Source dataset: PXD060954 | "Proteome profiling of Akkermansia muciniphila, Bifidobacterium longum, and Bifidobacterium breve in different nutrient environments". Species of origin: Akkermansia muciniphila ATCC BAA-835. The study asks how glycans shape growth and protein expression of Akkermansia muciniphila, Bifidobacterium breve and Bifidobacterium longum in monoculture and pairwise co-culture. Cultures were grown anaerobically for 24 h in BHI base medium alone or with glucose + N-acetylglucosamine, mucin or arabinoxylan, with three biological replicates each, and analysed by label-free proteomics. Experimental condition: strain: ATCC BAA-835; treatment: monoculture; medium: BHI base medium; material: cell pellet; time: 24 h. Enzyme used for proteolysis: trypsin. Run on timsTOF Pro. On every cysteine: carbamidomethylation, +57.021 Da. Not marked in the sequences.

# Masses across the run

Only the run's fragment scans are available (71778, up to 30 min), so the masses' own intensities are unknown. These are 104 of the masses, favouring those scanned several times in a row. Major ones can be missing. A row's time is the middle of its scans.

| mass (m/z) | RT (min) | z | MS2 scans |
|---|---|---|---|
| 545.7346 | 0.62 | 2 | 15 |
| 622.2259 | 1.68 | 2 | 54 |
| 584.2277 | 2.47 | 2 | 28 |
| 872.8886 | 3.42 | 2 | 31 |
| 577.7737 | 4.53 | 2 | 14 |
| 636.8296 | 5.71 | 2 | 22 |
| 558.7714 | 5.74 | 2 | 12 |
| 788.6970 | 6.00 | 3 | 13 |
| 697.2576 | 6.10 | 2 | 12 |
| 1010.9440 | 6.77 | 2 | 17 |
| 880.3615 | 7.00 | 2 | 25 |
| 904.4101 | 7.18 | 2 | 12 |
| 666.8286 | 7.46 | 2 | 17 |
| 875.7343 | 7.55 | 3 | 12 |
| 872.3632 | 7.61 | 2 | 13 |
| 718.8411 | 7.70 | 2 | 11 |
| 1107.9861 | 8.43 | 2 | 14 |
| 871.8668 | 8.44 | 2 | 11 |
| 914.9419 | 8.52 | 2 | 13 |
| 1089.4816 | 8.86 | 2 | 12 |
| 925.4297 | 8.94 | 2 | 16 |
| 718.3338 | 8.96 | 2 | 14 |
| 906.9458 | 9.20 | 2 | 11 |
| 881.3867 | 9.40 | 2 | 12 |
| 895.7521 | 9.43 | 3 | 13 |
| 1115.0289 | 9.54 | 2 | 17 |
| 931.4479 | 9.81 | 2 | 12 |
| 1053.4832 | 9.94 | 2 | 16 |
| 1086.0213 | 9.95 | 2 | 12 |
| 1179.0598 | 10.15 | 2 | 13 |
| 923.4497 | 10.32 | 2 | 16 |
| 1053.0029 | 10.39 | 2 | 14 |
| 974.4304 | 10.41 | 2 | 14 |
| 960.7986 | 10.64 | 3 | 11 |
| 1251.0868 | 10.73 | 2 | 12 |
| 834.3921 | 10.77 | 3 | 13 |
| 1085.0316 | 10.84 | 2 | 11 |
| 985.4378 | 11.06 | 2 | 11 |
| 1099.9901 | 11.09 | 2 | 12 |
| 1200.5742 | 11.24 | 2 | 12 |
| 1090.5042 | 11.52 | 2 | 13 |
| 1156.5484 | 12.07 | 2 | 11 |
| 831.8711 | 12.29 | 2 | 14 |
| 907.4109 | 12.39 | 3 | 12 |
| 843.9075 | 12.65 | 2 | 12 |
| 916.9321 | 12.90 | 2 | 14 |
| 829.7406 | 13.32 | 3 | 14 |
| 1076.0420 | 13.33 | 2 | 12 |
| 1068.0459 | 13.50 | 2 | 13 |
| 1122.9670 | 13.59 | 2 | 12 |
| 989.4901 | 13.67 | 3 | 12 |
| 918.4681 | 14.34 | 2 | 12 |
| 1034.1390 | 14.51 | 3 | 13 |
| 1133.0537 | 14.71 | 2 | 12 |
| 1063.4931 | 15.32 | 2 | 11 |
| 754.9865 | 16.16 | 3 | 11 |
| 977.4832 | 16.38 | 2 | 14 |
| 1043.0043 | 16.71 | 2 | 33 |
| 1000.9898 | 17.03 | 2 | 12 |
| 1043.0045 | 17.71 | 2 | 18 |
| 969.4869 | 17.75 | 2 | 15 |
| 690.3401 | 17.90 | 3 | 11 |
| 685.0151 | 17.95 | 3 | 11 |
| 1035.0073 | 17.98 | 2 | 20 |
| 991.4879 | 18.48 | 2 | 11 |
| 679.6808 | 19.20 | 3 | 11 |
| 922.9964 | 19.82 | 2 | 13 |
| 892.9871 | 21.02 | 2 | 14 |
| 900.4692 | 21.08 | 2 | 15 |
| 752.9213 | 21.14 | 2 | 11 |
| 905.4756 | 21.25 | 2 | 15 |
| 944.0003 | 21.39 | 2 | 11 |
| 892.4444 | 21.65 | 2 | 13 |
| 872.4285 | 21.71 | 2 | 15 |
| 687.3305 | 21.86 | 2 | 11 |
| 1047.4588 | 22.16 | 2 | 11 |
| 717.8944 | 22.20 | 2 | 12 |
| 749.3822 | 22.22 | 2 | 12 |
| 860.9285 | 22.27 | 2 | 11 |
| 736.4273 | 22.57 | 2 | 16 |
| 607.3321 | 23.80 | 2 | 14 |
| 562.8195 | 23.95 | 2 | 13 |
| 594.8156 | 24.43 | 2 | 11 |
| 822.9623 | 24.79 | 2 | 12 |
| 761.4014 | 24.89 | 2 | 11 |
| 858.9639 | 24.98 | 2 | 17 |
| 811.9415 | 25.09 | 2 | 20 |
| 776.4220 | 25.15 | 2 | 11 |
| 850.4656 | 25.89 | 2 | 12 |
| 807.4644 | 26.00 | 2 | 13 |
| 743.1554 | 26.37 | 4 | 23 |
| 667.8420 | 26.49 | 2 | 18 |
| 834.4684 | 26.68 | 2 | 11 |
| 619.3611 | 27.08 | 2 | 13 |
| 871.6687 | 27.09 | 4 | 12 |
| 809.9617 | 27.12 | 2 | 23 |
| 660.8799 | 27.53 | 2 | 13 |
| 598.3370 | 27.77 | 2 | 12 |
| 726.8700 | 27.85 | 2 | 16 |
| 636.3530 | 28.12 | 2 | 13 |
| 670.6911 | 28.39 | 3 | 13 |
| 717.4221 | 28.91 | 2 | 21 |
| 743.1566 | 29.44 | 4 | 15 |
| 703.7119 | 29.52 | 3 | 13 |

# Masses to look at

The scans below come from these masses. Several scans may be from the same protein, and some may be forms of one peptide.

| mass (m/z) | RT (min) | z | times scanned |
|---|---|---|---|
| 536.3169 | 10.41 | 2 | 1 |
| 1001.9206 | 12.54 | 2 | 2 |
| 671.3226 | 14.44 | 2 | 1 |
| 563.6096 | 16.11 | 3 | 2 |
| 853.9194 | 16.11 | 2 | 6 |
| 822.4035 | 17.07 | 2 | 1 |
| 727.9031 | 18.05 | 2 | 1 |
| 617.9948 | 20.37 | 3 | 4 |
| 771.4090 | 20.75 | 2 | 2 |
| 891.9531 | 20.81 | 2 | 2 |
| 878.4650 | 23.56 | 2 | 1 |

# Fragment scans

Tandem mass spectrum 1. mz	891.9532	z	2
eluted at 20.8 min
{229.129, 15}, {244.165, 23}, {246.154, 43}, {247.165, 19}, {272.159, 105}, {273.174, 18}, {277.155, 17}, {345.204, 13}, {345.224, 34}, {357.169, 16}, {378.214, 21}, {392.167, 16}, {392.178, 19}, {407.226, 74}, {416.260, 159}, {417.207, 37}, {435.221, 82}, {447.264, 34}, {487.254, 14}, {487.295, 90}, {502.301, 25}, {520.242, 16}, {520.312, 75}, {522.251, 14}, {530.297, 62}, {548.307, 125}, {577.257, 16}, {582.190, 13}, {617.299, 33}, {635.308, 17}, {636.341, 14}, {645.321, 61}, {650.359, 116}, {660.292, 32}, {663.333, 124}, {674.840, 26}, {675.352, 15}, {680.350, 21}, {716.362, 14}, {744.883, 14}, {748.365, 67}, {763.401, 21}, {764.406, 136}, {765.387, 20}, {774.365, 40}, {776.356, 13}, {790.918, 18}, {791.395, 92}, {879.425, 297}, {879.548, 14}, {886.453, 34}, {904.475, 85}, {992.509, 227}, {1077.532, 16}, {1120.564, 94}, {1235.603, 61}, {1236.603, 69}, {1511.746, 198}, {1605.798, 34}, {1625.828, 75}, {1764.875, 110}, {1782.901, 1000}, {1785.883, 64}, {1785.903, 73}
Peak identities: 246.154 [y2+ +AR], 345.224 [y3+ +V], 416.260 [y4+ +A], 487.295 [y5+ +A], 650.359 [y6+ +Y], 764.406 [y7+ +N], 879.425 [y8+ +D], 992.509 [y9+ +L], 1120.564 [y10+ +Q], 1235.603 [y11+ +D], 674.840 [y12++ +L], 1511.746 [y13+ +Y], 272.159 [b3+ +TGL], 435.221 [b4+ +Y], 548.307 [b5+ +L], 663.333 [b6+ +D], 791.395 [b7+ +Q], 904.475 [b8+ +L], 229.129 [y2-NH3+], 417.207 [b4-H2O+], 530.297 [b5-H2O+], 645.321 [b6-H2O+], 774.365 [b7-NH3+], 886.453 [b8-H2O+], 244.165 [a3+], 407.226 [a4+], 520.312 [a5+], 1782.901 [p+], 277.155 [int. LY], 392.178 [int. YLD], 520.242 [int. YLDQ], 1236.603 [y11+ isotope]
Rank 1: TGLYLDQLDNYAAVAR
Estimated confidence: very strong, 99%
Next best: none
From: Putative SAM-dependent methyltransferase (Amuc_1821, B2UN28)

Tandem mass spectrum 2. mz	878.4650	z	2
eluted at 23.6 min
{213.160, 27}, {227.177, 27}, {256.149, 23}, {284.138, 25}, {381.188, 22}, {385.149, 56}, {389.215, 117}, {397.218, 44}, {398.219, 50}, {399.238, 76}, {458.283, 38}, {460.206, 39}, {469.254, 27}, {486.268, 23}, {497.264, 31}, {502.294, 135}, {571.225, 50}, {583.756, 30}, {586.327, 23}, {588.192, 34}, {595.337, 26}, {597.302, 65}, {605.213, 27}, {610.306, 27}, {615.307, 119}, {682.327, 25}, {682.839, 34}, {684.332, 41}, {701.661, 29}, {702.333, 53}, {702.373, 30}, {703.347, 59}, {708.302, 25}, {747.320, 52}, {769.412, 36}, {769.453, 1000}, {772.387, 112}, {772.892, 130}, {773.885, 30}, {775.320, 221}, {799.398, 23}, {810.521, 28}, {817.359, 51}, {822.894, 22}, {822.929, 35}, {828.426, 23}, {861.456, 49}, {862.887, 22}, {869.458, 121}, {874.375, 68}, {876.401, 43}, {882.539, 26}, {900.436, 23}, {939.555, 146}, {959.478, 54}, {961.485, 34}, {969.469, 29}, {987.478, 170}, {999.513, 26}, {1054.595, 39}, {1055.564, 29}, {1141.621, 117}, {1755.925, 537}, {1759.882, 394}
Peak identities: 389.215 [y3+ +VDR], 502.294 [y4+ +I], 769.453 [y7+ +PGL], 882.539 [y8+ +L], 939.555 [y9+ +G], 1054.595 [y10+ +D], 1141.621 [y11+ +S], 772.387 [y14++ +WSE], 213.160 [b2+ +LV], 399.238 [b3+ +W], 486.268 [b4+ +S], 615.307 [b5+ +E], 702.333 [b6+ +S], 817.359 [b7+ +D], 987.478 [b9+ +GL], 597.302 [b5-H2O+], 684.332 [b6-H2O+], 969.469 [b9-H2O+], 959.478 [a9+], 869.458 [p-H2O++], 1755.925 [p+], 772.892 [y14++ isotope]
Rank 1: LVWSESDGLPGLIVDR
Estimated confidence: very strong, 99%
Next best: none
From: Putative SAM-dependent methyltransferase (Amuc_1821, B2UN28)

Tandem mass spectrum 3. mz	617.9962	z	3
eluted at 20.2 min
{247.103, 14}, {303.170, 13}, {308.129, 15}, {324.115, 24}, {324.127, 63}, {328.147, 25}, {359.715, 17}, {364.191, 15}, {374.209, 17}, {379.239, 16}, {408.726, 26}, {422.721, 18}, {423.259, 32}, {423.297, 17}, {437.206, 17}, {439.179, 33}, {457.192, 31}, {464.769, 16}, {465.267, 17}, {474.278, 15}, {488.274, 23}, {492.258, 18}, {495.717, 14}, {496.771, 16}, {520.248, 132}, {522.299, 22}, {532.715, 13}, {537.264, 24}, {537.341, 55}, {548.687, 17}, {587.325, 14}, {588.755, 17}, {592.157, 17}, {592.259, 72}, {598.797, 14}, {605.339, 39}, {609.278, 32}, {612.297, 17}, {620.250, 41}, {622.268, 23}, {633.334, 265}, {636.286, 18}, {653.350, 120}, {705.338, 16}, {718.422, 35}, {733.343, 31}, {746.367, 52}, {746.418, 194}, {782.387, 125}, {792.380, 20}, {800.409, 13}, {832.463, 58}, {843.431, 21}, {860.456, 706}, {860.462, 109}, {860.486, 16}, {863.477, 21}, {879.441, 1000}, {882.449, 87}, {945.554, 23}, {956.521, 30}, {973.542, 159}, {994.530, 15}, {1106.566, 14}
Peak identities: 423.259 [y3+ +YLK], 653.350 [y5+ +TE], 782.387 [y6+ +E], 879.441 [y7+ +P], 496.771 [y8++ +I], 1106.566 [y9+ +N], 324.127 [b3+ +ADH], 520.248 [b5+ +PV], 633.334 [b6+ +L], 746.418 [b7+ +L], 860.462 [b8+ +N], 973.542 [b9+ +I], 882.449 [y15-NH3++], 843.431 [b8-NH3+], 956.521 [b9-NH3+], 492.258 [a5+], 605.339 [a6+], 718.422 [a7+], 832.463 [a8+], 945.554 [a9+], 328.147 [int. PET], 423.297 [int. PVLL], 457.192 [int. PETE], 537.341 [int. PVLLN], 620.250 [int. PETEY], 733.343 [int. PETEYL]
Rank 1: ADHPVLLNIPETEYLK
Estimated confidence: very strong, 99%
Next best: none
From: Putative SAM-dependent methyltransferase (Amuc_1821, B2UN28)

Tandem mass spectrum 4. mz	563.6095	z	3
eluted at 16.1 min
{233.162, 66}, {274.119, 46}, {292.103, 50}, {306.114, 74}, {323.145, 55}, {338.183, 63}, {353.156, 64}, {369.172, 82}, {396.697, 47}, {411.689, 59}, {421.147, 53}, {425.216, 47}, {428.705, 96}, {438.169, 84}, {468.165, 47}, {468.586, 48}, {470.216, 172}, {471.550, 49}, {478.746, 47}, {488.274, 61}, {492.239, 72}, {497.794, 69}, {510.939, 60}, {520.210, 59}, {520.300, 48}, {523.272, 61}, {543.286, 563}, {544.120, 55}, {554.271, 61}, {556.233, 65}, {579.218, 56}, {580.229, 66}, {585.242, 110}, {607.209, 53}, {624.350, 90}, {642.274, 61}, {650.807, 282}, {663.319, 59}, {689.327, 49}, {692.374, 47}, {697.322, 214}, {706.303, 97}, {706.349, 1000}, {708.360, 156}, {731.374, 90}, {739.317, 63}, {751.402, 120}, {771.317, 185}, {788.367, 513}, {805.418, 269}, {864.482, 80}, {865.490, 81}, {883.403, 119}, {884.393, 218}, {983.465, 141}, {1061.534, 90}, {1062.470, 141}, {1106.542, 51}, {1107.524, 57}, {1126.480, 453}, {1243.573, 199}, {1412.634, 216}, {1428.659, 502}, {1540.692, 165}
Peak identities: 543.286 [y5+], 706.349 [y6+ +Y], 805.418 [y7+ +V], 1243.573 [y10+ +HDW], 650.807 [y11++ +G], 1428.659 [y12+ +Q], 788.367 [y13++ +F], 884.393 [b7+], 983.465 [b8+ +V], 492.239 [b8++], 689.327 [y6-NH3+], 233.162 [a2+], 323.145 [int. QGH], 369.172 [int. GT[Dehydrated]EV], 438.169 [int. QGHD]
Rank 1: IFQGHDWVYGT[Dehydrated]EVR
Estimated confidence: very weak, 35%
Next best: LFQGHDWVYGT[Dehydrated]EVR, very weak, 35%; IFQGHDWVYGTE[Dehydrated]VR, very weak, 15%
From: Putative SAM-dependent methyltransferase (Amuc_1821, B2UN28)

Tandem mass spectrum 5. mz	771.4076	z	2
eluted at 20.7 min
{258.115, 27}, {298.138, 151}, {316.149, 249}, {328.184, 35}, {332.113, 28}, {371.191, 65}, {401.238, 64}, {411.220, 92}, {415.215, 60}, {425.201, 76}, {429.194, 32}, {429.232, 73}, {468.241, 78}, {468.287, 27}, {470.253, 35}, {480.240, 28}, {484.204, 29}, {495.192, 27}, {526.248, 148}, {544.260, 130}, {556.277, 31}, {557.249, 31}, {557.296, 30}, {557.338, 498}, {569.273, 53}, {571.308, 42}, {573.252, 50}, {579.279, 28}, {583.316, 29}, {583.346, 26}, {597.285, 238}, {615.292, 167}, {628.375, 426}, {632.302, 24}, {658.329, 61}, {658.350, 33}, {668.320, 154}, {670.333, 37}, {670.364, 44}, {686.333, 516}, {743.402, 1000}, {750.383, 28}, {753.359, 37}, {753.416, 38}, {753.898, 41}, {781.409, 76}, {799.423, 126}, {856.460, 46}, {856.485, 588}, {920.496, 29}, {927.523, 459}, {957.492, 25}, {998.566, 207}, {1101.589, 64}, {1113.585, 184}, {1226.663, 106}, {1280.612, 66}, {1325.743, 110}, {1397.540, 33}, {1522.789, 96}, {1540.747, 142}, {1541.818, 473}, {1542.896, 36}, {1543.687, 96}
Peak identities: 557.338 [y5+], 628.375 [y6+ +A], 743.402 [y7+ +D], 856.485 [y8+ +I], 927.523 [y9+ +A], 998.566 [y10+ +A], 1113.585 [y11+ +D], 557.296 [y11++], 1226.663 [y12+ +L], 1325.743 [y13+ +V], 316.149 [b3+ +ESV], 429.232 [b4+ +L], 544.260 [b5+ +D], 615.292 [b6+ +A], 686.333 [b7+ +A], 799.423 [b8+ +I], 298.138 [b3-H2O+], 411.220 [b4-H2O+], 526.248 [b5-H2O+], 597.285 [b6-H2O+], 668.320 [b7-H2O+], 781.409 [b8-H2O+], 401.238 [a4+], 1541.818 [p+], 328.184 [int. VLD], 371.191 [int. LDAA], 415.215 [int. SVLD]
Rank 1: ESVLDAAIDAPATLR
Estimated confidence: very strong, 99%
Next best: none
From: Putative SAM-dependent methyltransferase (Amuc_1821, B2UN28)

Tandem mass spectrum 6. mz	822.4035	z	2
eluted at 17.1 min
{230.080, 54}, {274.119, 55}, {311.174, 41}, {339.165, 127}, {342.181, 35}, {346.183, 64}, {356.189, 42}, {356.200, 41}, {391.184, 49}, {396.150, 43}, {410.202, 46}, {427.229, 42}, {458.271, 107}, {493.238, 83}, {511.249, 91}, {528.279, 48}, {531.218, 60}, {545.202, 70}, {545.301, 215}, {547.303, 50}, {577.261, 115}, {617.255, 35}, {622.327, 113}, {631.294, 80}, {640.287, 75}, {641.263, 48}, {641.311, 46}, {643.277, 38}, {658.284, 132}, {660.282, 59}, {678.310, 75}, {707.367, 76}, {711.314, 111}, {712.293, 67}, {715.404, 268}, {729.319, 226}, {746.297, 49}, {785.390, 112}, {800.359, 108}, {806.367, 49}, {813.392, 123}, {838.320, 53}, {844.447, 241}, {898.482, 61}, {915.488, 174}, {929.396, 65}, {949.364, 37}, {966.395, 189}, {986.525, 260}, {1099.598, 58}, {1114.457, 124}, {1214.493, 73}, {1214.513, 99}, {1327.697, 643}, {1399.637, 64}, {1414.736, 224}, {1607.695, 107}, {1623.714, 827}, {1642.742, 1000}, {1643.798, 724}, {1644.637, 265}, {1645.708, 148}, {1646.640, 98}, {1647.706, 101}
Peak identities: 458.271 [y4+], 545.301 [y5+ +S], 715.404 [y7+ +GI], 844.447 [y8+ +E], 915.488 [y9+ +A], 986.525 [y10+ +A], 1099.598 [y11+ +L], 1327.697 [y13+ +PM], 1414.736 [y14+ +S], 230.080 [b2+ +ND], 545.202 [b5+ +SPM], 658.284 [b6+ +L], 729.319 [b7+ +A], 800.359 [b8+ +A], 929.396 [b9+ +E], 528.279 [y5-NH3+], 396.150 [b4-H2O+], 641.263 [b6-NH3+], 711.314 [b7-H2O+], 712.293 [b7-NH3+], 813.392 [p-H2O++], 1643.798 [p+], 342.181 [int. PML]
Rank 1: NDSPMLAAEGISPSVR
Estimated confidence: very strong, 99%
Next best: none
From: Putative SAM-dependent methyltransferase (Amuc_1821, B2UN28)
Probable co-eluting peptide: QNLATFCQTWDEK, charge 2, m/z 820.87; its peaks: 356.189 [b3+], 391.184 [y3+], 427.229 [b4+], 577.261 [y4+], 678.310 [y5+], 806.367 [y6+], 966.395 [y7+], 1214.513 [y9+]

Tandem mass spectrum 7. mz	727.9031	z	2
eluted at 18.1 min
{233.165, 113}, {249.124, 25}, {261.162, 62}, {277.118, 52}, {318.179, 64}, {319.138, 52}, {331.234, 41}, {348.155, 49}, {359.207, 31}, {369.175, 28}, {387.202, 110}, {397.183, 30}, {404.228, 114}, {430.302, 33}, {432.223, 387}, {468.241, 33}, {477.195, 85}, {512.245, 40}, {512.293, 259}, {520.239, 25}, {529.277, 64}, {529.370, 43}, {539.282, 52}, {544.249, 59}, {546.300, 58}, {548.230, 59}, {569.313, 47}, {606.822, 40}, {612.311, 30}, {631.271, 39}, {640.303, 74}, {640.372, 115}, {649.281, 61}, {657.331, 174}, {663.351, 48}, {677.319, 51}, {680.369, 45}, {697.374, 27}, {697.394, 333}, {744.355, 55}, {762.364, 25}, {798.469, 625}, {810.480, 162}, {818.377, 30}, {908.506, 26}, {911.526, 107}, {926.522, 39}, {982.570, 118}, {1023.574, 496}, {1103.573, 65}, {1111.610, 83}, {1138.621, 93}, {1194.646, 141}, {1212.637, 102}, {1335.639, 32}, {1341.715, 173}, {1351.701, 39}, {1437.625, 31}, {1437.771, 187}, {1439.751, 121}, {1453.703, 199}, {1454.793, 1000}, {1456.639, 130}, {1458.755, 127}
Peak identities: 331.234 [y3+ +ALK], 430.302 [y4+ +V], 529.370 [y5+ +V], 798.469 [y8+ +PGD], 926.522 [y9+ +Q], 1023.574 [y10+ +P], 512.293 [y10++], 569.313 [y11++ +N], 1194.646 [y12+ +G], 1341.715 [y13+ +F], 261.162 [b2+ +IF], 318.179 [b3+ +G], 432.223 [b4+ +N], 529.277 [b5+ +P], 657.331 [b6+ +Q], 908.506 [y9-H2O+], 512.245 [b5-NH3+], 640.303 [b6-NH3+], 233.165 [a2+], 404.228 [a4+], 1454.793 [p+], 319.138 [int. FGN], 369.175 [int. PGDV], 397.183 [int. GNPQ], 468.241 [int. PGDVV], 539.282 [int. PGDVVA]
Rank 1: IFGNPQPGDVVALK
Estimated confidence: very strong, 99%
Next best: none
From: Putative SAM-dependent methyltransferase (Amuc_1821, B2UN28)

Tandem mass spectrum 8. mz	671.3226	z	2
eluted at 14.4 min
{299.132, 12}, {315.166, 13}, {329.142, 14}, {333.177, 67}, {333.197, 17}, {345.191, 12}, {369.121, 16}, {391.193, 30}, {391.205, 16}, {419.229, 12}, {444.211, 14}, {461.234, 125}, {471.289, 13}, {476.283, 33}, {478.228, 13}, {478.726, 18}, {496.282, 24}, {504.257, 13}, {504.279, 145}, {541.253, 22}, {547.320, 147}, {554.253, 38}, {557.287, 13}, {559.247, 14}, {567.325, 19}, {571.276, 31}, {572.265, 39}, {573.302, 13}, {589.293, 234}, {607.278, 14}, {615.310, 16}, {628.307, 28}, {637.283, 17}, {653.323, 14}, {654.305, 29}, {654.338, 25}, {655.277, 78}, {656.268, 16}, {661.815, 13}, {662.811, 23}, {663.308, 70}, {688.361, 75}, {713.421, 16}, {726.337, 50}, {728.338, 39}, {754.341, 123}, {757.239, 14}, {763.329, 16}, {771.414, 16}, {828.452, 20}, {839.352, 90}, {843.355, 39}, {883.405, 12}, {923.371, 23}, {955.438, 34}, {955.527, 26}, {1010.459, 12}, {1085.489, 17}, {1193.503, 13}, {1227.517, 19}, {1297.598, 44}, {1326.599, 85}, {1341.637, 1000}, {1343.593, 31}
Peak identities: 728.338 [y6+], 843.355 [y7+ +D], 478.726 [y8++ +L], 1085.489 [y9+ +E], 607.278 [y10++ +Q], 391.205 [y3-H2O+], 653.323 [b6-H2O+], 654.305 [b6-NH3+], 662.811 [p-NH3++], 1341.637 [p+]
Rank 1: KQELDGDFFSR
Estimated confidence: strong, 90%
Next best: none
From: Putative SAM-dependent methyltransferase (Amuc_1821, B2UN28) (or a close relative)

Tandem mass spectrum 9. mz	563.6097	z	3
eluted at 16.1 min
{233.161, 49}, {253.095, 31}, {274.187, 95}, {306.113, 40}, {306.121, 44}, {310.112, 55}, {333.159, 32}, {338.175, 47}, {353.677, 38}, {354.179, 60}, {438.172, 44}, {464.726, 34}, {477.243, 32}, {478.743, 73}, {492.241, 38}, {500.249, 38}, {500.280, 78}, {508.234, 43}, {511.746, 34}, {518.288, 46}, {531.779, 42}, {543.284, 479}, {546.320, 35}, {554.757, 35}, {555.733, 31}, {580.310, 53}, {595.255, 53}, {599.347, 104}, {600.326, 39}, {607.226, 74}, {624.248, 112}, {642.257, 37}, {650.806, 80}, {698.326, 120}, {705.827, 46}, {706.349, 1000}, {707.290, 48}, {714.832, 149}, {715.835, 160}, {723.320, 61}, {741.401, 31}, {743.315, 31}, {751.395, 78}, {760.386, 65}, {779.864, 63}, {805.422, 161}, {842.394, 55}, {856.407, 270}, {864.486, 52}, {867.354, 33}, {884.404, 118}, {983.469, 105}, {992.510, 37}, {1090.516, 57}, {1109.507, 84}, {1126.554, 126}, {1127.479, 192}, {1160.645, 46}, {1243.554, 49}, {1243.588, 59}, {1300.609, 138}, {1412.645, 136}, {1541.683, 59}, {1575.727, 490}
Peak identities: 274.187 [y2+ +VR], 543.284 [y5+ +GT[Dehydrated]E], 706.349 [y6+ +Y], 353.677 [y6++], 805.422 [y7+ +V], 1243.588 [y10+ +HDW], 1300.609 [y11+ +G], 650.806 [y11++], 714.832 [y12++ +Q], 1575.727 [y13+ +F], 698.326 [b6+], 884.404 [b7+ +W], 983.469 [b8+ +V], 492.241 [b8++], 705.827 [y12-H2O++], 779.864 [y13-NH3++], 233.161 [a2+], 856.407 [a7+], 253.095 [int. HD], 310.112 [int. GHD], 438.172 [int. QGHD]
Rank 1: IFQGHDWVYGT[Dehydrated]EVR
Estimated confidence: very weak, 35%
Next best: LFQGHDWVYGT[Dehydrated]EVR, very weak, 35%; IFQGHDWVYGTE[Dehydrated]VR, very weak, 15%
From: Putative SAM-dependent methyltransferase (Amuc_1821, B2UN28)

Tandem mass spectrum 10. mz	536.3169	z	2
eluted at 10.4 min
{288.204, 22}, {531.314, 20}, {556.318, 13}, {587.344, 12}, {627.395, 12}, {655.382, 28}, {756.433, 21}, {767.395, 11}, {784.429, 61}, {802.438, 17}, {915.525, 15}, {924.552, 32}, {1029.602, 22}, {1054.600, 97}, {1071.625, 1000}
Peak identities: 288.204 [y2+ +LR], 587.344 [y5+ +AVE], 802.438 [y7+ +SQ], 915.525 [y8+ +I], 556.318 [b5+], 655.382 [b6+ +V], 784.429 [b7+ +E], 767.395 [b7-NH3+], 627.395 [a6+], 756.433 [a7+], 1071.625 [p+]
Rank 1: RISQAVELR
Estimated confidence: strong, 90%
Next best: none
From: Putative SAM-dependent methyltransferase (Amuc_1821, B2UN28)

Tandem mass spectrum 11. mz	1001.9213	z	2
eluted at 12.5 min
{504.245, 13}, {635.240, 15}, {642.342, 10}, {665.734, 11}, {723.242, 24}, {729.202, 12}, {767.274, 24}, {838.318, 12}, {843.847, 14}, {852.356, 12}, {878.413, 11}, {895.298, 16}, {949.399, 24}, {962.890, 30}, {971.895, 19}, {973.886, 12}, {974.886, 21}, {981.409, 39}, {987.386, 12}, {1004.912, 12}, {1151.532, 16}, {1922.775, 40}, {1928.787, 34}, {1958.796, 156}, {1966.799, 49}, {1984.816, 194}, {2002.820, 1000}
Peak identities: no assignments
Rank 1: unknown

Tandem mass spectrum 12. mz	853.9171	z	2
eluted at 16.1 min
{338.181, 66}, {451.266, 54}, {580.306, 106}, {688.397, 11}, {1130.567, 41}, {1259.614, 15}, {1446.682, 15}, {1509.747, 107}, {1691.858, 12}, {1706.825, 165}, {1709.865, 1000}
Peak identities: 1446.682 [y12+], 1706.825 [p+]
Rank 1: IFQGHDWVYGTEVR
Estimated confidence: very weak, 30%
Next best: LFQGHDWVYGTEVR, very weak, 30%
I/L variants: identical fragment masses.
From: Putative SAM-dependent methyltransferase (Amuc_1821, B2UN28), if the peptide is right

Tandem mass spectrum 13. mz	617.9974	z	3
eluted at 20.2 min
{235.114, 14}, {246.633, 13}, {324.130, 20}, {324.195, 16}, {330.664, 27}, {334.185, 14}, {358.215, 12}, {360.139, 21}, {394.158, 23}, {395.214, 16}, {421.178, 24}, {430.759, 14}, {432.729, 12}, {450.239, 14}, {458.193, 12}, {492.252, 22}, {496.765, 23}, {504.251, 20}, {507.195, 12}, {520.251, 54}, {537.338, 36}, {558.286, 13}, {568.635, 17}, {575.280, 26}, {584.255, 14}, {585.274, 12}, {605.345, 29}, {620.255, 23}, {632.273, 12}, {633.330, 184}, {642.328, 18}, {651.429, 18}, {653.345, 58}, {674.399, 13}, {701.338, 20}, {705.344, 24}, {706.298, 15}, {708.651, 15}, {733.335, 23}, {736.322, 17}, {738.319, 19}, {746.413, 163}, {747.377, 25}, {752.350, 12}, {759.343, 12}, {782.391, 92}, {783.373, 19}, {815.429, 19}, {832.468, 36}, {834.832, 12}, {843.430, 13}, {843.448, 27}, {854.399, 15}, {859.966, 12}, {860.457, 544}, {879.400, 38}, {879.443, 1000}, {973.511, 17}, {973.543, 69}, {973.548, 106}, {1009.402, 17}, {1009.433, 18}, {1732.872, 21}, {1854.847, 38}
Same precursor as scan 3 and at about the same time. Shared peaks include that scan's b6+, b7+, b8+, b9+, y5+, y6+, y7+ and y8++.
Peak identities: 653.345 [y5+], 782.391 [y6+ +E], 879.443 [y7+ +P], 496.765 [y8++ +I], 324.130 [b3+ +ADH], 421.178 [b4+ +P], 520.251 [b5+ +V], 633.330 [b6+ +L], 746.413 [b7+ +L], 860.457 [b8+ +N], 973.548 [b9+ +I], 843.430 [b8-NH3+], 642.328 [b12-NH3++], 492.252 [a5+], 832.468 [a8+], 334.185 [int. HPV], 360.139 [int. ETE], 394.158 [int. TEY], 537.338 [int. PVLLN], 620.255 [int. PETEY], 733.335 [int. PETEYL]
Rank 1: ADHPVLLNIPETEYLK
Estimated confidence: very strong, 99%
Next best: none
From: Putative SAM-dependent methyltransferase (Amuc_1821, B2UN28)

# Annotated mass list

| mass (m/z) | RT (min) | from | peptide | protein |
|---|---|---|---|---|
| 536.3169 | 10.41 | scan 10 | RISQAVELR | Putative SAM-dependent methyltransferase (B2UN28) |
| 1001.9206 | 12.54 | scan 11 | unknown | - |
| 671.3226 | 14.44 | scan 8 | KQELDGDFFSR | Putative SAM-dependent methyltransferase (B2UN28) (or a close relative) |
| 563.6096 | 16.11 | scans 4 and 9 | IFQGHDWVYGT[Dehydrated]EVR (site uncertain) | Putative SAM-dependent methyltransferase (B2UN28) |
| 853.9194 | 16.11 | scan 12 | IFQGHDWVYGTEVR (only a guess) | Putative SAM-dependent methyltransferase (B2UN28), if the peptide is right |
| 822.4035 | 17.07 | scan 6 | NDSPMLAAEGISPSVR | Putative SAM-dependent methyltransferase (B2UN28) |
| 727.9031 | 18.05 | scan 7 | IFGNPQPGDVVALK | Putative SAM-dependent methyltransferase (B2UN28) |
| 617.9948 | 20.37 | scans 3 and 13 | ADHPVLLNIPETEYLK | Putative SAM-dependent methyltransferase (B2UN28) |
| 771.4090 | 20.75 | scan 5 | ESVLDAAIDAPATLR | Putative SAM-dependent methyltransferase (B2UN28) |
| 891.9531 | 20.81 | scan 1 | TGLYLDQLDNYAAVAR | Putative SAM-dependent methyltransferase (B2UN28) |
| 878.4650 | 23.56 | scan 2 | LVWSESDGLPGLIVDR | Putative SAM-dependent methyltransferase (B2UN28) |

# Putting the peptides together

- Scans 1, 2, 3, 4, 5, 6, 7, 8, 9, 10 and 13: 9 peptides of Putative SAM-dependent methyltransferase (Amuc_1821, B2UN28). These scans cover residues 12-25, 27-40, 67-86, 98-113, 151-166, 195-210, 346-360 and 369-384 of its 394 residues. 1 of the peptides could also come from a close relative. Scan 12 may belong here too.